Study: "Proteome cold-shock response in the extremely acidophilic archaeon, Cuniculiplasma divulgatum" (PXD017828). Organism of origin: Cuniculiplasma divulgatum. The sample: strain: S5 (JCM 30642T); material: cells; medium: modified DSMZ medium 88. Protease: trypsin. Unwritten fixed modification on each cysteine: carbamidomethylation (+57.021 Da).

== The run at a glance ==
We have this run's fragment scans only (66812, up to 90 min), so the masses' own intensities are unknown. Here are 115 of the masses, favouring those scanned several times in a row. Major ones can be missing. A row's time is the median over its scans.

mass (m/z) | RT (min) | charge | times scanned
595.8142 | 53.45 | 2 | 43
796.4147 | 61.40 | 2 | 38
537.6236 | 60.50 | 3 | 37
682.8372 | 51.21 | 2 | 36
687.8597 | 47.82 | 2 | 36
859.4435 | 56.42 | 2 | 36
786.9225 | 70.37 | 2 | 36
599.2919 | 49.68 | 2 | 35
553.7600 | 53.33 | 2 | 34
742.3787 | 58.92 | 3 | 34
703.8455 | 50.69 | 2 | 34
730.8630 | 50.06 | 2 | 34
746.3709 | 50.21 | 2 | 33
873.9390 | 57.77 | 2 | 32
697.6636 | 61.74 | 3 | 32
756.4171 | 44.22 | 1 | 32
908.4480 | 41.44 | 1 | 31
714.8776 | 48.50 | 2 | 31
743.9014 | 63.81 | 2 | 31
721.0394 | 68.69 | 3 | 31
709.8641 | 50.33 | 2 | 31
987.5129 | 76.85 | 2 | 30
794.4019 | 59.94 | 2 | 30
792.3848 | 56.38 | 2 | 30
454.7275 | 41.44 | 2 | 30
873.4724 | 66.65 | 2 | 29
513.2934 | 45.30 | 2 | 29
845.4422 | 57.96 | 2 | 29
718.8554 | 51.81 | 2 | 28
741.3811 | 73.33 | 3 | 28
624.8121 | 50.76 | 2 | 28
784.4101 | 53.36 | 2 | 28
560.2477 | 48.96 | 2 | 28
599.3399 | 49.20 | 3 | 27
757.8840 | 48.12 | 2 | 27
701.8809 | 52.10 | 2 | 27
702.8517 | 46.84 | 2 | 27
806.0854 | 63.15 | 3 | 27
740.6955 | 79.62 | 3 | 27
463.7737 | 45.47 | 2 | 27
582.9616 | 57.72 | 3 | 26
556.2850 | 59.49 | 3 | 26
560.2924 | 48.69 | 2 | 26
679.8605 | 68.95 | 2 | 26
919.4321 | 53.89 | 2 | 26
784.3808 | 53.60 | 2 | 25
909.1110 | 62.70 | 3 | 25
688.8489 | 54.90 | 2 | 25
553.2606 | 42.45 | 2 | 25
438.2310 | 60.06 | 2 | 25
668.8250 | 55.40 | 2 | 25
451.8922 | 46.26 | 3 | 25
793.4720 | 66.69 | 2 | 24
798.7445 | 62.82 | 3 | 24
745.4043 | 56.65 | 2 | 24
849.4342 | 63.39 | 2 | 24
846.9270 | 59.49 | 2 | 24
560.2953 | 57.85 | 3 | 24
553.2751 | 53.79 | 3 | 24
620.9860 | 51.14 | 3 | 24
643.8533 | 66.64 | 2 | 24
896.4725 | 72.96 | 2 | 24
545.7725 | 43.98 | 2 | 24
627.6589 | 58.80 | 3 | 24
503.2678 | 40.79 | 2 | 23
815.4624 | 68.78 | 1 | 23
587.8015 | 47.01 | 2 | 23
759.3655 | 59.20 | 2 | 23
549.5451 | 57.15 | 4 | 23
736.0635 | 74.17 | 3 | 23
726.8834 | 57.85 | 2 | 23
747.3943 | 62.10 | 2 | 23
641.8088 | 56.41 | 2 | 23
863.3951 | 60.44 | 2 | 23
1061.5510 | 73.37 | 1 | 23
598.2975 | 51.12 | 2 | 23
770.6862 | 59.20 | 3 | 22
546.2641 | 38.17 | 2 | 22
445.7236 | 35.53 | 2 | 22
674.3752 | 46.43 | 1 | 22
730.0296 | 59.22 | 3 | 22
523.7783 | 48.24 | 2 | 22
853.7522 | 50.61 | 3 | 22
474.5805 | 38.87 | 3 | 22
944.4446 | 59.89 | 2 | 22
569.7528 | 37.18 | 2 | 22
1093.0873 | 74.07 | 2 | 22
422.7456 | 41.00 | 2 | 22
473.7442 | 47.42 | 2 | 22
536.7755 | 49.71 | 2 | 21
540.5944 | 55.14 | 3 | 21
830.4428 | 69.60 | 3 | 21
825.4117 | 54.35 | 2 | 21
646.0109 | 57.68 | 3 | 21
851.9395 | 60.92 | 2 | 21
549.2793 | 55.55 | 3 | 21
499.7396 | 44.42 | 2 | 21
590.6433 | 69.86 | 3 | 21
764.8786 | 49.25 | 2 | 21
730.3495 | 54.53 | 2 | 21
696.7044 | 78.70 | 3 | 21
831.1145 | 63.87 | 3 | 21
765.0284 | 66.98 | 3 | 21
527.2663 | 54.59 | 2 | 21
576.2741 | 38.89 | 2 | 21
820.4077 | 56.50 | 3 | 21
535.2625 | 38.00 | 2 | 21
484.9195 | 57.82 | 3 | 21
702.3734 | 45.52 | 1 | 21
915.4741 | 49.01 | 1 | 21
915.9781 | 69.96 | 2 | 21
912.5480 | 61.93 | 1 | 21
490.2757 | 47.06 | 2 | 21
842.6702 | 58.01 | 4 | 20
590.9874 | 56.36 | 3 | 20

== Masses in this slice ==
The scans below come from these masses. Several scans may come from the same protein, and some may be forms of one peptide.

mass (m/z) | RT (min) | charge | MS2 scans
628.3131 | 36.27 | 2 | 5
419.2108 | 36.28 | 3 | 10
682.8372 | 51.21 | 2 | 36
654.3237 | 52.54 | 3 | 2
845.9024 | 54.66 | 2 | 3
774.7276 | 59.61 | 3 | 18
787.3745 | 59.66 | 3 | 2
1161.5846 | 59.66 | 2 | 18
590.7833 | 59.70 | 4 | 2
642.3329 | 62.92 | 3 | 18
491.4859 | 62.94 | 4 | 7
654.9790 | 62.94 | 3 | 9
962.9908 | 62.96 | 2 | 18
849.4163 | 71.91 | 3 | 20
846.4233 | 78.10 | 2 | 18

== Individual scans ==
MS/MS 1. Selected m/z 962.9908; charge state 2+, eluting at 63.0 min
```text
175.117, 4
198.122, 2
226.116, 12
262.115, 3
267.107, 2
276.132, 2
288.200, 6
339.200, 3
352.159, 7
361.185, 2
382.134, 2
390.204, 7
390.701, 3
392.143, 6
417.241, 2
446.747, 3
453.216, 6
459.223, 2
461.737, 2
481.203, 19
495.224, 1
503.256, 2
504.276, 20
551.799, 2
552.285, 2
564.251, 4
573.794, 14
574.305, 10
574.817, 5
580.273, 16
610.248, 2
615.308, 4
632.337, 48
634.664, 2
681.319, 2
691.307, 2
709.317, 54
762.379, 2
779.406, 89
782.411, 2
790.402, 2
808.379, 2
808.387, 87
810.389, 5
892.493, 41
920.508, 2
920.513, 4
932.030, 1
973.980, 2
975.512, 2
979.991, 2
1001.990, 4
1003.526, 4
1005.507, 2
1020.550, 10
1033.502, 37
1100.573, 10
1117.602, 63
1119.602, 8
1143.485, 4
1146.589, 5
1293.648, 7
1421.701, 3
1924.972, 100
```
Assignment: VDHEVEVPQIFQSELR
Reliability: 99%
Fragment ions:
1924.972	parent
779.406	y6
808.387	b7
1117.602	y9
709.317	b6
632.337	y5
892.493	y7
1033.502	b9
504.276	y4
481.203	b4
580.273	b5
573.794	b10^2
1020.550	y8
1100.573	y9-NH3
352.159	b3
1293.648	b11
288.200	y2
453.216	b8^2
810.389	b14-H2O^2
1146.589	b10
615.308	y5-NH3
1003.526	y8-NH3
175.117	y1
339.200	int PQI
1421.701	b12
691.307	b6-H2O
382.134	int DHE
417.241	y3
681.319	a6
267.107	int HE
276.132	int FQ
762.379	y6-NH3
1005.507	a9
495.224	int HEVE

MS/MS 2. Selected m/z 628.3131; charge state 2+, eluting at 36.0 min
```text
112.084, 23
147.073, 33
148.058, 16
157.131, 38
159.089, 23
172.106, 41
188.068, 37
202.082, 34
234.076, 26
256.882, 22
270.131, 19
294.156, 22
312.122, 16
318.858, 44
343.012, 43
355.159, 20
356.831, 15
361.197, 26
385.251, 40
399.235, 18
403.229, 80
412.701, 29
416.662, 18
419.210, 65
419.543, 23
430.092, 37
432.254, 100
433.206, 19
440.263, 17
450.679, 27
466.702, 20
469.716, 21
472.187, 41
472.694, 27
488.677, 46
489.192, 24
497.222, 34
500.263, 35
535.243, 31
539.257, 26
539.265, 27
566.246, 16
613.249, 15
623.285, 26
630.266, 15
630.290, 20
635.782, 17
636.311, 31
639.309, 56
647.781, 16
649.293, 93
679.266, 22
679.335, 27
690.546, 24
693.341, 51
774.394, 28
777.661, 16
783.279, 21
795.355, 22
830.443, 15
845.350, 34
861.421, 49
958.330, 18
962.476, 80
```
Assignment: VGHTSGPGMGISR
Reliability: 99%
Fragment ions:
432.254	y4
962.476	y10
693.341	b8
861.421	y9
636.311	b7
774.394	y8
539.257	b6
294.156	b3
270.131	b6^2

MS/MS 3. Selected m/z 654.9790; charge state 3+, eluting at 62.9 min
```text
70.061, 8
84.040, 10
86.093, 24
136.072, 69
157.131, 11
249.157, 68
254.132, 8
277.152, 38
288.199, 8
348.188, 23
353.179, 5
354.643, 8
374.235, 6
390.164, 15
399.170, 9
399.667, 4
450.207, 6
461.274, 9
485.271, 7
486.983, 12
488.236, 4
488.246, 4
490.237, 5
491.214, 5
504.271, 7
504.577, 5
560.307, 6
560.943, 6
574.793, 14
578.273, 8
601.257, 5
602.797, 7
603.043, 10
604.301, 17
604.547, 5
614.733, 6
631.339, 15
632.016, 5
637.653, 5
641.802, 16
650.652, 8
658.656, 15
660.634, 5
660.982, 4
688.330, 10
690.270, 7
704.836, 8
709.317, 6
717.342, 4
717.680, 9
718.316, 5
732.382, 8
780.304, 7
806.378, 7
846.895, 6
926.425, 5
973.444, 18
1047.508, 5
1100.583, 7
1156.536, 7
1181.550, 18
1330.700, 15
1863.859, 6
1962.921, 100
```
Assignment: no reliable match

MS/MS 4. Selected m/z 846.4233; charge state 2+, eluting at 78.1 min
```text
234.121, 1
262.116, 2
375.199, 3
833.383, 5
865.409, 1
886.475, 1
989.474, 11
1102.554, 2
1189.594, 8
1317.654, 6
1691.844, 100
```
Assignment: NFLQSLGVWDDIER
Reliability: 90%
Fragment ions:
1691.844	parent
989.474	y8
1189.594	y10
1317.654	y11
833.383	y6
375.199	b3
1102.554	y9
262.116	b2
234.121	a2

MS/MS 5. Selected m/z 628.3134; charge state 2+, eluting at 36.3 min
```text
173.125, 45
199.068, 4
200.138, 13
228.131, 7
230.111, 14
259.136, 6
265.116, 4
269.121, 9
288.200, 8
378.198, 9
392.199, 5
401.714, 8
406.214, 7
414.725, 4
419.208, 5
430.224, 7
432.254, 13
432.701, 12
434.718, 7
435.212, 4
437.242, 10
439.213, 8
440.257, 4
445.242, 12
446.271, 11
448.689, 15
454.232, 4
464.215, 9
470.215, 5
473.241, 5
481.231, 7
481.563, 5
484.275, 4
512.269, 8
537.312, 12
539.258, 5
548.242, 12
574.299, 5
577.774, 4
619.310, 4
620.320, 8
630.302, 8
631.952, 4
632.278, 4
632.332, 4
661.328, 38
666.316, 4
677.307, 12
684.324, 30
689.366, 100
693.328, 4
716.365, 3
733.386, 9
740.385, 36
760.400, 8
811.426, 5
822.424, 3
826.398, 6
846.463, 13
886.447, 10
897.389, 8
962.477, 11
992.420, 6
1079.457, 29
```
Same precursor as scan 2 and at about the same time. Recurring here: scan 2's b6, b8, y4 and y10.
Assignment: VGHTSGPGMGISR
Reliability: 90%
Fragment ions:
432.254	y4
962.477	y10
620.320	y6
539.258	b6
619.310	parent-H2O^2
693.328	b8

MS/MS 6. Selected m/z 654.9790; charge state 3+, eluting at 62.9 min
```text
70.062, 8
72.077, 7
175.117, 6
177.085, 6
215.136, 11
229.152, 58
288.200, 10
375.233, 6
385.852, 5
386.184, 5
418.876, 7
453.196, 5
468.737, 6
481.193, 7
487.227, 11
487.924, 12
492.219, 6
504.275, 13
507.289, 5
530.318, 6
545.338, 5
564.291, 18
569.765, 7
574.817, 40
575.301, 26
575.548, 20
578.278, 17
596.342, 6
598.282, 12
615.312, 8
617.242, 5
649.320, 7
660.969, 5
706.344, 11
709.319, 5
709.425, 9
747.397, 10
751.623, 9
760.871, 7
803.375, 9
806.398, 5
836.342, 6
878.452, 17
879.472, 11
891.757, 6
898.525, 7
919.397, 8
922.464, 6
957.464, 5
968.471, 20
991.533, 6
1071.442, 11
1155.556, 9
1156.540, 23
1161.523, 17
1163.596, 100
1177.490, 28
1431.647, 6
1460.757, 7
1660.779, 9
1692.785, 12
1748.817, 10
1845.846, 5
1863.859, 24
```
Assignment: no reliable match

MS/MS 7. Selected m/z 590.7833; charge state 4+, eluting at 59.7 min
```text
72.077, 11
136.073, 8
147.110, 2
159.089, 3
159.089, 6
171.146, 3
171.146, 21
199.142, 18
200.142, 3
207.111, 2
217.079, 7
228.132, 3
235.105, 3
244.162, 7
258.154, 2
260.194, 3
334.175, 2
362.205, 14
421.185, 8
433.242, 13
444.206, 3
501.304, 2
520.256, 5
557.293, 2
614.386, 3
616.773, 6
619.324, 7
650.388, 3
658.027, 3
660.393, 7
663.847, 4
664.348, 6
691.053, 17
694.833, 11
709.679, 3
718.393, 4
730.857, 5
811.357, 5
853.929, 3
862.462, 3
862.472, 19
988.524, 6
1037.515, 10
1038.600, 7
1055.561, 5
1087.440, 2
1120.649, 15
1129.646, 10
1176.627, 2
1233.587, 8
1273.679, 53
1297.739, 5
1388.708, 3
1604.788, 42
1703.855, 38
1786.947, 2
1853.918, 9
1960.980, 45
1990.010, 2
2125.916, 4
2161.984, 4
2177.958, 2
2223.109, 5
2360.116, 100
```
Assignment: VVYAWVSEDPGKEPDYQVIK, carrying a calcium ion in place of two protons (+37.947 Da) at an undetermined site
Reliability: 90%
Fragment ions:
2360.116	parent
1273.679	y11
171.146	a2
862.472	y7
199.142	b2
362.205	b3
433.242	b4
421.185	int YAW
136.073	Imm-Y
619.324	b5
244.162	y4^2
159.089	Imm-W
520.256	int VYAW
2161.984	y18
718.393	b6
650.388	y5
260.194	y2
1388.708	y12
1087.440	b9
147.110	y1
334.175	int VYA
1176.627	y10

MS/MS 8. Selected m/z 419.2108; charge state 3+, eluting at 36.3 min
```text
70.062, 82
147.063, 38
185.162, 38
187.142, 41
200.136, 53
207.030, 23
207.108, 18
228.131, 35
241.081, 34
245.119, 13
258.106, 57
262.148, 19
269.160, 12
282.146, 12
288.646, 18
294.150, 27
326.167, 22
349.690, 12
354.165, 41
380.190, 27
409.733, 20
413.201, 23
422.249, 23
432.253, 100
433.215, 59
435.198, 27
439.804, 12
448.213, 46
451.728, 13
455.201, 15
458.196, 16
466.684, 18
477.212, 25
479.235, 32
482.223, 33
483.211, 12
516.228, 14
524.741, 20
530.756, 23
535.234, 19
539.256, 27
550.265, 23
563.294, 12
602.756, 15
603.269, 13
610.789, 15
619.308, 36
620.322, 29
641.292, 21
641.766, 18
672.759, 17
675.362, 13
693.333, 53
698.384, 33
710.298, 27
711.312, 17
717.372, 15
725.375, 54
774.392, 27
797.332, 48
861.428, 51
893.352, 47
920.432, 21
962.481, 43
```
Same neutral mass as scan 2, in a different charge state and at about the same time. Recurring here: that scan's b6, b8, y4, y8, y9 and y10.
Assignment: VGHTSGPGMGISR
Reliability: 99%
Fragment ions:
432.253	y4
693.333	b8
861.428	y9
962.481	y10
620.322	y6
539.256	b6
774.392	y8
550.265	y11^2
413.201	parent-H2O^3
262.148	y2
717.372	y7
563.294	y5

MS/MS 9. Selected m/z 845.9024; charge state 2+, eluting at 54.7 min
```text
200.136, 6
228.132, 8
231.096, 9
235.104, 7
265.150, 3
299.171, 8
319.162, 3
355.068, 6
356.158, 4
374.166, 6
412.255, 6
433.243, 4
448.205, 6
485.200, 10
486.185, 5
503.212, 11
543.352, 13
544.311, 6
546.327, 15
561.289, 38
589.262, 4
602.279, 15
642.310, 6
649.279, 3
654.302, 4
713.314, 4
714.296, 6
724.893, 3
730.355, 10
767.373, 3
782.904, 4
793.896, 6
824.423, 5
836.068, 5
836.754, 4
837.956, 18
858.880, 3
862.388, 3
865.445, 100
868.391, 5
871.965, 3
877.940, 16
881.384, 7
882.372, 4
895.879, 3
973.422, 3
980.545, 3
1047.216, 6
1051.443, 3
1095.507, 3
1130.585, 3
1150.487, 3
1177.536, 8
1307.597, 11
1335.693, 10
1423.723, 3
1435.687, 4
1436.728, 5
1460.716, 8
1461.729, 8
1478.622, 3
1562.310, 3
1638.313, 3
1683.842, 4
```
Assignment: not identified

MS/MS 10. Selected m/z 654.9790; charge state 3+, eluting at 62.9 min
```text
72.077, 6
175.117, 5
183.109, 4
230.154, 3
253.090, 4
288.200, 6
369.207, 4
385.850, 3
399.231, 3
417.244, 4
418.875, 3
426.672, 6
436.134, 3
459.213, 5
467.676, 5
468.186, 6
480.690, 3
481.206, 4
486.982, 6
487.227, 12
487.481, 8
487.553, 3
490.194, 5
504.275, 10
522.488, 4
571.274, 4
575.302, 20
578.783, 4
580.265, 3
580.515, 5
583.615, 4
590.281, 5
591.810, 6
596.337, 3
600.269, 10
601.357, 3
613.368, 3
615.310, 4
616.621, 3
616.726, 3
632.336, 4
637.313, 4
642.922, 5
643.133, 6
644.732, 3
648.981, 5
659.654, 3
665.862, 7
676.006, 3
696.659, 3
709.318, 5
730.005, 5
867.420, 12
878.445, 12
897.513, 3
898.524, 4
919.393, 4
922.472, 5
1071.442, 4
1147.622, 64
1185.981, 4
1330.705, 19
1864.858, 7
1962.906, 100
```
Assignment: VDHEVEVPQIFQSELR plus a calcium ion in place of two protons (+37.947 Da), site not determined
Reliability: 40%
Fragment ions:
1962.906	parent
504.275	y4
288.200	y2
175.117	y1
648.981	parent-H2O^3
615.310	y5-NH3
583.615	y14^3
1071.442	b9
481.206	b4
632.336	y5
417.244	y3
580.265	b5
399.231	y3-H2O

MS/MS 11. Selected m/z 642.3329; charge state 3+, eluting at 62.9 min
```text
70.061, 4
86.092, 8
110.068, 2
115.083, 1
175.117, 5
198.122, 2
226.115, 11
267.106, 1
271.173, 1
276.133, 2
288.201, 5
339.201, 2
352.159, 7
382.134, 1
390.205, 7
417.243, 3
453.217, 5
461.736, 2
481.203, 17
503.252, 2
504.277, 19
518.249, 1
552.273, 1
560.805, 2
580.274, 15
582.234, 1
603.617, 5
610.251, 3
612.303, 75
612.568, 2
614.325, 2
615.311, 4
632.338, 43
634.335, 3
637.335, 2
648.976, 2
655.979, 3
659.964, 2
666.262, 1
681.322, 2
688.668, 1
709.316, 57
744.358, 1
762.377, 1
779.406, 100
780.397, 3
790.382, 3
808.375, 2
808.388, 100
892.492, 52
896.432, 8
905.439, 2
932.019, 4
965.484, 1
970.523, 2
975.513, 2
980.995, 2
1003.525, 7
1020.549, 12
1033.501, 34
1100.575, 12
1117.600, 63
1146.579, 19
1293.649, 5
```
Same neutral mass as scan 1, at another charge and at about the same time. Shared peaks include scan 1's y2, y3, y4, y5, y6, y7, y8 and y9.
Assignment: VDHEVEVPQIFQSELR
Reliability: 99%
Fragment ions:
779.406	y6
808.388	b7
1117.600	y9
709.316	b6
892.492	y7
632.338	y5
1033.501	b9
1146.579	b10
504.277	y4
481.203	b4
580.274	b5
1020.549	y8
1100.575	y9-NH3
390.205	y6^2
1003.525	y8-NH3
352.159	b3
453.217	b8^2
288.201	y2
175.117	y1
1293.649	b11
615.311	y5-NH3
790.382	b7-H2O
417.243	y3
614.325	y5-H2O
681.322	a6
905.439	b8
276.133	int FQ
339.201	int PQI
762.377	y6-NH3
382.134	int DHE
271.173	y2-NH3

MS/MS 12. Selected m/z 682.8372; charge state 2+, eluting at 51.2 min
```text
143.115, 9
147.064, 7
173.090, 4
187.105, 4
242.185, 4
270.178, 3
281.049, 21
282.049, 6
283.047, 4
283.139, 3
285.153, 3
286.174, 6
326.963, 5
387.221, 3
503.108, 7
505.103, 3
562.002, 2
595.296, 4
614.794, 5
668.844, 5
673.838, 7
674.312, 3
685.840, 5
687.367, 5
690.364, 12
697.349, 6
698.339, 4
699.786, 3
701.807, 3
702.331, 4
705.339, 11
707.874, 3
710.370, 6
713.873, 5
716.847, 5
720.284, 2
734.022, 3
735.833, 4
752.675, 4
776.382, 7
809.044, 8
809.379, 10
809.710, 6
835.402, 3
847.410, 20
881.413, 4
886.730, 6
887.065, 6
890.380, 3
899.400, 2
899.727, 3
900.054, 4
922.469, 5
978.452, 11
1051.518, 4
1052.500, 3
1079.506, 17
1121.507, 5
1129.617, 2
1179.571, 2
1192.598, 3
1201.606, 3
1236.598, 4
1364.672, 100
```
Assignment: TALTMAANADMVR
Reliability: 99%
Fragment ions:
1364.672	parent
847.410	y8
1079.506	y10
978.452	y9
705.339	y6
776.382	y7
673.838	parent-H2O^2
286.174	b3
173.090	b2
387.221	b4
674.312	parent-NH3^2
1192.598	y11

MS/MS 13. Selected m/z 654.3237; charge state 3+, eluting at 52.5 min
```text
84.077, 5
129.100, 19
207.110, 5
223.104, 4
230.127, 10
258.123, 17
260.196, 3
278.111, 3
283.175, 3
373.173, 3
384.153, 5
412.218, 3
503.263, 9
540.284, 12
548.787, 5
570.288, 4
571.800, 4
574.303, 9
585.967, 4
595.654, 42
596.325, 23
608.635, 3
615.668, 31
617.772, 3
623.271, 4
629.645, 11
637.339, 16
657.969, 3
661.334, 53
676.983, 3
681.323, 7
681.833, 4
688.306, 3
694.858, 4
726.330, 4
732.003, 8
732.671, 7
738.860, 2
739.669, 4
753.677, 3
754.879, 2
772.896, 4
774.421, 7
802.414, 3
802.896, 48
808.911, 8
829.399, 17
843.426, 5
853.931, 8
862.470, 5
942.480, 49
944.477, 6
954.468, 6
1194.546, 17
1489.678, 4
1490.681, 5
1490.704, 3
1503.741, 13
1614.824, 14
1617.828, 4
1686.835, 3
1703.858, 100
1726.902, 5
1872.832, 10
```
Assignment: AWVSEDPGKEPDYQVIK
Reliability: 65%
Fragment ions:
1703.858	y15
802.896	y14^2
258.123	b2
637.339	y11^2
230.127	a2
843.426	y15-H2O^2
862.470	y7
694.858	y12^2
688.306	b6
283.175	int PGK
412.218	int PGKE
260.196	y2
1686.835	y15-NH3

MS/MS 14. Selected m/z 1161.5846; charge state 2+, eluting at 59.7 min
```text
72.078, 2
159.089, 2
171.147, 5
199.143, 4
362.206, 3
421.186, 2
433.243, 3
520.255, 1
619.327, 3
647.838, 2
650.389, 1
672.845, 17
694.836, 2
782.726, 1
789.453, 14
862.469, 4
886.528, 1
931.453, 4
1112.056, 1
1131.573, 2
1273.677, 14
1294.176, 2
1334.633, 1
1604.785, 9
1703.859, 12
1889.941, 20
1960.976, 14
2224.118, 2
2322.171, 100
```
Relative to scan 7, this peptide measures about 37.95 Da lighter. The peaks in common include scan 7's b2, b3, b4, b5, y5, y7 and y11.
Assignment: VVYAWVSEDPGKEPDYQVIK
Reliability: 90%
Fragment ions:
2322.171	parent
1889.941	y16
1960.976	y17
1273.677	y11
1703.859	y15
1604.785	y14
171.147	a2
862.469	y7
199.143	b2
433.243	b4
362.206	b3
619.327	b5
159.089	Imm-W
421.186	int YAW
520.255	int VYAW
650.389	y5
1112.056	y19^2

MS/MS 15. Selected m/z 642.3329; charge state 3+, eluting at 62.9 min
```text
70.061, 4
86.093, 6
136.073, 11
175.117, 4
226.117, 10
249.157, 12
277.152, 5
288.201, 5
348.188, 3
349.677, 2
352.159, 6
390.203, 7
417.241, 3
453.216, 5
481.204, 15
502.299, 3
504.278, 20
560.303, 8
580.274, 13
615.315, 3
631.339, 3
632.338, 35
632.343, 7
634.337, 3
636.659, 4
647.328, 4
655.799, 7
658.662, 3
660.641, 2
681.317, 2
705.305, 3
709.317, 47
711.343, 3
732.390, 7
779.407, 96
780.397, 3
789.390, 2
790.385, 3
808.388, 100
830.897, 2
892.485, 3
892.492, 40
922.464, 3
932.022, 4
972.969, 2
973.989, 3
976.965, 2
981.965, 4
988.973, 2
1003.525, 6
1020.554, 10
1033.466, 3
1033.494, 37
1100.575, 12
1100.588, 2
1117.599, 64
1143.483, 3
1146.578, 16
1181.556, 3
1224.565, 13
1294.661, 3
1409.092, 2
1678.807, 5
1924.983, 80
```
The same precursor as scan 11 and at about the same time. Shared peaks include scan 11's y3, y4, y5, y6, y6^2, y7, y8 and y9.
Assignment: VDHEVEVPQIFQSELR
Reliability: 99%
Fragment ions:
808.388	b7
779.407	y6
1924.983	parent
1117.599	y9
709.317	b6
892.492	y7
1033.494	b9
632.338	y5
504.278	y4
1146.578	b10
481.204	b4
580.274	b5
1100.575	y9-NH3
1020.554	y8
226.117	int PQ
390.203	y6^2
1003.525	y8-NH3
352.159	b3
453.216	b8^2
288.201	y2
636.659	parent-NH3^3
175.117	y1
647.328	b11^2
790.385	b7-H2O
615.315	y5-NH3
711.343	b12^2
417.241	y3
681.317	a6

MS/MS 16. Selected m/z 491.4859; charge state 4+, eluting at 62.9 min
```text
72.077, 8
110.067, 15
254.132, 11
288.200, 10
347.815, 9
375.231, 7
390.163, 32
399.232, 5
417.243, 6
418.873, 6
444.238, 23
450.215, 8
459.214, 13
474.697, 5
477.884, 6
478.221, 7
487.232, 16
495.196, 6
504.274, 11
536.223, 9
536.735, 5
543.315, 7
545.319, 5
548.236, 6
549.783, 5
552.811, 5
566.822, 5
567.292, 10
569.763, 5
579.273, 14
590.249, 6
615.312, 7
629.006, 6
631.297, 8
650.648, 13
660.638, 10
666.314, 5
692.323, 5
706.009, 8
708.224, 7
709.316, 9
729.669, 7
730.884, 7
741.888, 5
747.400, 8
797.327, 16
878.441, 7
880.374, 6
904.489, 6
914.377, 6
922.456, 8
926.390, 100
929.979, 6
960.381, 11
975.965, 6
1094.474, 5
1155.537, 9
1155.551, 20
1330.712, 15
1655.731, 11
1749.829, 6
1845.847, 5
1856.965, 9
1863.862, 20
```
Assignment: not identified

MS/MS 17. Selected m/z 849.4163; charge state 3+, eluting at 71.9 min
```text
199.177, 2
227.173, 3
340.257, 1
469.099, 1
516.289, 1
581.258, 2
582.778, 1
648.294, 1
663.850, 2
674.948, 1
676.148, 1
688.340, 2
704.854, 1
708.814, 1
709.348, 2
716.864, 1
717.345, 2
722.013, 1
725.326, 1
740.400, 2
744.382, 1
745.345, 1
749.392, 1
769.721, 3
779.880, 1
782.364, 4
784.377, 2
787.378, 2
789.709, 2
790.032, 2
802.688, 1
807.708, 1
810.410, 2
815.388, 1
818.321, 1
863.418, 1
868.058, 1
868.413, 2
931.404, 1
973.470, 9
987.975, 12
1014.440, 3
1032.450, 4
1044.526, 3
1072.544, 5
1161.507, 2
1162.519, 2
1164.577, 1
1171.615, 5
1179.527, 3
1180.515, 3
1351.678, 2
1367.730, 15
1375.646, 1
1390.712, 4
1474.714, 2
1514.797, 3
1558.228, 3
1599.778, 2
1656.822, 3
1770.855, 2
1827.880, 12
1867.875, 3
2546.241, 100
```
Assignment: GHMFSEELTFPVVVNDDINNIR
Reliability: 90%
Fragment ions:
2546.241	parent
1367.730	y12
973.470	y8
1072.544	y9
1171.615	y10
1032.450	b9
1179.527	b10
1014.440	b9-H2O
1514.797	y13
1162.519	b10-H2O+i
1474.714	b13
787.378	b14^2
581.258	b10-H2O^2
1161.507	b10-H2O
931.404	b8
749.392	y13-NH3^2
516.289	y4
818.321	b7
1375.646	b12

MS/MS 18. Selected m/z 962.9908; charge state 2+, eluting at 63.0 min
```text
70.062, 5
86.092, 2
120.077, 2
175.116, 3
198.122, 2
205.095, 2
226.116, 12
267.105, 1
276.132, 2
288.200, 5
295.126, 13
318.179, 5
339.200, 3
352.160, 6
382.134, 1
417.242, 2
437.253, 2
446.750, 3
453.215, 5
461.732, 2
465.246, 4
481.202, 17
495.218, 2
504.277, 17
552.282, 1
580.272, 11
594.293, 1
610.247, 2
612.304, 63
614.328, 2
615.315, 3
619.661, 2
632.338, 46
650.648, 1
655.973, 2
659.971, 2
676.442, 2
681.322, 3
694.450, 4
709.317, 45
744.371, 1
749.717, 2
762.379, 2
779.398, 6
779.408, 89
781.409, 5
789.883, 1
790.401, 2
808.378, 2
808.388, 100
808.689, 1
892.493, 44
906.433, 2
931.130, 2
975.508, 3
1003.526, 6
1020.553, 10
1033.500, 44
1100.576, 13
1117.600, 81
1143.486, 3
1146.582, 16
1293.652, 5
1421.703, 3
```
Same precursor as scan 1 and at about the same time. Shared peaks include that scan's y2, y3, y4, y5, y6, y7, y8 and y9.
Assignment: VDHEVEVPQIFQSELR
Reliability: 99%
Fragment ions:
808.388	b7
779.408	y6
1117.600	y9
632.338	y5
709.317	b6
892.493	y7
1033.500	b9
481.202	b4
504.277	y4
1146.582	b10
1100.576	y9-NH3
580.272	b5
1020.553	y8
1003.526	y8-NH3
352.160	b3
1293.652	b11
288.200	y2
453.215	b8^2
615.315	y5-NH3
175.116	y1
1421.703	b12
339.200	int PQI
681.322	a6
762.379	y6-NH3
417.242	y3
614.328	y5-H2O
276.132	int FQ
495.218	int HEVE
382.134	int DHE
552.282	a5

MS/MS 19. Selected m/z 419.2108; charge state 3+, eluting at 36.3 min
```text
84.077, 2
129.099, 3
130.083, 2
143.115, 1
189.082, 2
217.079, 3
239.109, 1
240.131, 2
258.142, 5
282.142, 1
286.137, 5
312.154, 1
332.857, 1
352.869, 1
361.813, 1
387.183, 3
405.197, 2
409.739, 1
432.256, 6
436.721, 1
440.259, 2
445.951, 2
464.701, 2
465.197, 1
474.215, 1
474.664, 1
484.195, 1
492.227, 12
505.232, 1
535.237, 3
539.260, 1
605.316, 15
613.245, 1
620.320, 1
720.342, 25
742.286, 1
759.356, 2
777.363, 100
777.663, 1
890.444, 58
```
Same precursor as scan 8 and at about the same time. Recurring here: scan 8's b6, y4 and y6.
Assignment: VGHTSGPGMGISR
Reliability: 90%
Fragment ions:
432.256	y4
539.260	b6
620.320	y6

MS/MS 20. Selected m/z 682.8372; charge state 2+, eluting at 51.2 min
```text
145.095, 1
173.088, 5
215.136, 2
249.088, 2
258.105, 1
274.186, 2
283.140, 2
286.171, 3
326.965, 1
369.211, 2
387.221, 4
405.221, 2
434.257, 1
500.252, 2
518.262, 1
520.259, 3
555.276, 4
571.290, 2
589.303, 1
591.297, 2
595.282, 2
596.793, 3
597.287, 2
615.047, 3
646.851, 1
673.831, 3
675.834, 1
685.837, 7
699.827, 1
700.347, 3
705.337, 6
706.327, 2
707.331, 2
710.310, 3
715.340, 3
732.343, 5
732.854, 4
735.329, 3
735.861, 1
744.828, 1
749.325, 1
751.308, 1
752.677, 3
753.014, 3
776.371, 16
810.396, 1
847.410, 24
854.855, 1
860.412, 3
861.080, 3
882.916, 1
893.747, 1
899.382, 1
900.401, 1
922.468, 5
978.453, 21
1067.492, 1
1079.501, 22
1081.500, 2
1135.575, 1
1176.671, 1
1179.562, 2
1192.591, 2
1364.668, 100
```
Same precursor as scan 12 and at about the same time. Recurring here: that scan's b3, b4, y6, y7, y8, y9, y10 and y11.
Assignment: TALTMAANADMVR
Reliability: 99%
Fragment ions:
1364.668	parent
847.410	y8
1079.501	y10
978.453	y9
776.371	y7
705.337	y6
387.221	b4
673.831	parent-H2O^2
596.793	y11^2
286.171	b3
520.259	y4
369.211	b4-H2O
500.252	b5-H2O
405.221	y3
1192.591	y11
591.297	y5
571.290	b6-H2O
274.186	y2
145.095	a2
518.262	b5
589.303	b6

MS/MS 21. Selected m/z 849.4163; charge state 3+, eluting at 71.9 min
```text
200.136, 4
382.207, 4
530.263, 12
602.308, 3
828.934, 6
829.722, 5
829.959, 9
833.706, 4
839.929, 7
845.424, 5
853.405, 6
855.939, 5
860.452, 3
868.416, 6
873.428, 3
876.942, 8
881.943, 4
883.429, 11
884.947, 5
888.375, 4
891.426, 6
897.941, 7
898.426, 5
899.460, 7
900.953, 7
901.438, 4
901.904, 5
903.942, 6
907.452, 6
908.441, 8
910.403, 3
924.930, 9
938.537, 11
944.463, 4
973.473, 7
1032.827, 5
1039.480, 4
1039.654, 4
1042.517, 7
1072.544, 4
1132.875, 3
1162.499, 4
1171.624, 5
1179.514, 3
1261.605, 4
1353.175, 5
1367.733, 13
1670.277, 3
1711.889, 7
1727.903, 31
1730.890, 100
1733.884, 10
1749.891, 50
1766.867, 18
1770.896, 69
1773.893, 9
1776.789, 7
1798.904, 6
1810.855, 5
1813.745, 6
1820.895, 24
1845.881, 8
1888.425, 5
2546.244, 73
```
Same precursor as scan 17 and at about the same time. Recurring here: scan 17's b10, y8, y9, y10 and y12.
Assignment: GHMFSEELTFPVVVNDDINNIR
Reliability: 60%
Fragment ions:
2546.244	parent
1367.733	y12
973.473	y8
1711.889	y15-NH3
1171.624	y10
1072.544	y9
1179.514	b10

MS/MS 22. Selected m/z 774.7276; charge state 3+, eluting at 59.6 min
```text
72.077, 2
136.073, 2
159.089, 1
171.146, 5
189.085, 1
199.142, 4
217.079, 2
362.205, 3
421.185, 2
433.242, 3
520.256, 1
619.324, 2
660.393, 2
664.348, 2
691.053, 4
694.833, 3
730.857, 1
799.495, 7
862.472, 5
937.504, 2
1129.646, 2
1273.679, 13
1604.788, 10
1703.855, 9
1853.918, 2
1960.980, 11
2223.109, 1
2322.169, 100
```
Same neutral mass as scan 14, in a different charge state and at about the same time. The peaks in common include scan 14's b3, b4, b5, y7, y11, y14, y15 and y17.
Assignment: VVYAWVSEDPGKEPDYQVIK
Reliability: 90%
Fragment ions:
2322.169	parent
1273.679	y11
1960.980	y17
1604.788	y14
1703.855	y15
171.146	a2
862.472	y7
199.142	b2
362.205	b3
433.242	b4
421.185	int YAW
136.073	Imm-Y
619.324	b5
159.089	Imm-W
520.256	int VYAW
730.857	b13^2
2223.109	y19

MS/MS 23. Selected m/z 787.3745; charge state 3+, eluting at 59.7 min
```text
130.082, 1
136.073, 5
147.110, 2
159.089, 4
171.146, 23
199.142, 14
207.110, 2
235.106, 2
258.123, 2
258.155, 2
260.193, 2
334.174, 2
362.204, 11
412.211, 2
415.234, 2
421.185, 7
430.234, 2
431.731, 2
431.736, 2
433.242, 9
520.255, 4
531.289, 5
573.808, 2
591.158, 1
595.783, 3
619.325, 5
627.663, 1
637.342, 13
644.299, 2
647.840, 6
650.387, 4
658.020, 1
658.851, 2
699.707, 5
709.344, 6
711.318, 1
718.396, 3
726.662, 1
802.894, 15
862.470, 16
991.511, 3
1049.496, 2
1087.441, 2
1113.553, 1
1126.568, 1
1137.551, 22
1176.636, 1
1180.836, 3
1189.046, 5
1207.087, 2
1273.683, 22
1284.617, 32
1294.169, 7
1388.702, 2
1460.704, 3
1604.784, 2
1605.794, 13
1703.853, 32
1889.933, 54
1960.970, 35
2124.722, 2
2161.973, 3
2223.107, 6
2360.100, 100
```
The same neutral mass as scan 7, in a different charge state and at about the same time. Recurring here: scan 7's y1, y2, y5, y7, y10, y11, y12 and y18.
Assignment: VVYAWVSEDPGKEPDYQVIK with a calcium ion in place of two protons (+37.947 Da) (unlocalised)
Reliability: 90%
Fragment ions:
2360.100	parent
171.146	a2
1273.683	y11
862.470	y7
199.142	b2
637.342	y11^2
362.204	b3
433.242	b4
421.185	int YAW
619.325	b5
136.073	Imm-Y
650.387	y5
520.255	int VYAW
2161.973	y18
718.396	b6
991.511	y8
260.193	y2
1087.441	b9
334.174	int VYA
431.736	y7^2
415.234	b4-H2O
147.110	y1
1388.702	y12
1176.636	y10

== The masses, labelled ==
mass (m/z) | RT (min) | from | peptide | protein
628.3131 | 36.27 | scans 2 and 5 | VGHTSGPGMGISR | 50S ribosomal protein L4 (A0A1N5VYQ2)
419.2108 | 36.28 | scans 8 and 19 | VGHTSGPGMGISR | 50S ribosomal protein L4 (A0A1N5VYQ2)
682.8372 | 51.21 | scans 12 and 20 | TALTMAANADMVR | 50S ribosomal protein L4 (A0A1N5VYQ2)
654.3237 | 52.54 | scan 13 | AWVSEDPGKEPDYQVIK (uncertain) | Peroxiredoxin (A0A1N5UCL2), if the peptide is right
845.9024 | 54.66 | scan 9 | not assigned | -
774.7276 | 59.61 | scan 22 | VVYAWVSEDPGKEPDYQVIK | Peroxiredoxin (A0A1N5UCL2)
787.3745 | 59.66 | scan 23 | VVYAWVSEDPGKEPDYQVIK with a calcium ion in place of two protons (+37.947 Da) (unlocalised) | Peroxiredoxin (A0A1N5UCL2)
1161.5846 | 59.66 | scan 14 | VVYAWVSEDPGKEPDYQVIK | Peroxiredoxin (A0A1N5UCL2)
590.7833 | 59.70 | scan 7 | VVYAWVSEDPGKEPDYQVIK with a calcium ion in place of two protons (+37.947 Da); the site is not settled | Peroxiredoxin (A0A1N5UCL2)
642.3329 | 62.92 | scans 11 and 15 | VDHEVEVPQIFQSELR | 50S ribosomal protein L4 (A0A1N5VYQ2)
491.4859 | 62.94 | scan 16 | not assigned | -
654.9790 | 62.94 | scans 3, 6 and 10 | VDHEVEVPQIFQSELR with a calcium ion in place of two protons (+37.947 Da) (unlocalised) (only a guess) | 50S ribosomal protein L4 (A0A1N5VYQ2), if the peptide is right
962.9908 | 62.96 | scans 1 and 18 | VDHEVEVPQIFQSELR | 50S ribosomal protein L4 (A0A1N5VYQ2)
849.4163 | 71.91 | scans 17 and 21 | GHMFSEELTFPVVVNDDINNIR | 50S ribosomal protein L4 (A0A1N5VYQ2)
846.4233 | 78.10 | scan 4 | NFLQSLGVWDDIER | 50S ribosomal protein L4 (A0A1N5VYQ2)

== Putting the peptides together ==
- Scans 1, 2, 4, 5, 8, 11, 12, 15, 17, 18, 19 and 20: 5 peptides of 50S ribosomal protein L4 (CSP5_1579, A0A1N5VYQ2). These scans cover residues 12-27, 57-69, 115-127, 130-151 and 158-171 of its 251 residues. Scans 10 and 21 may belong here too.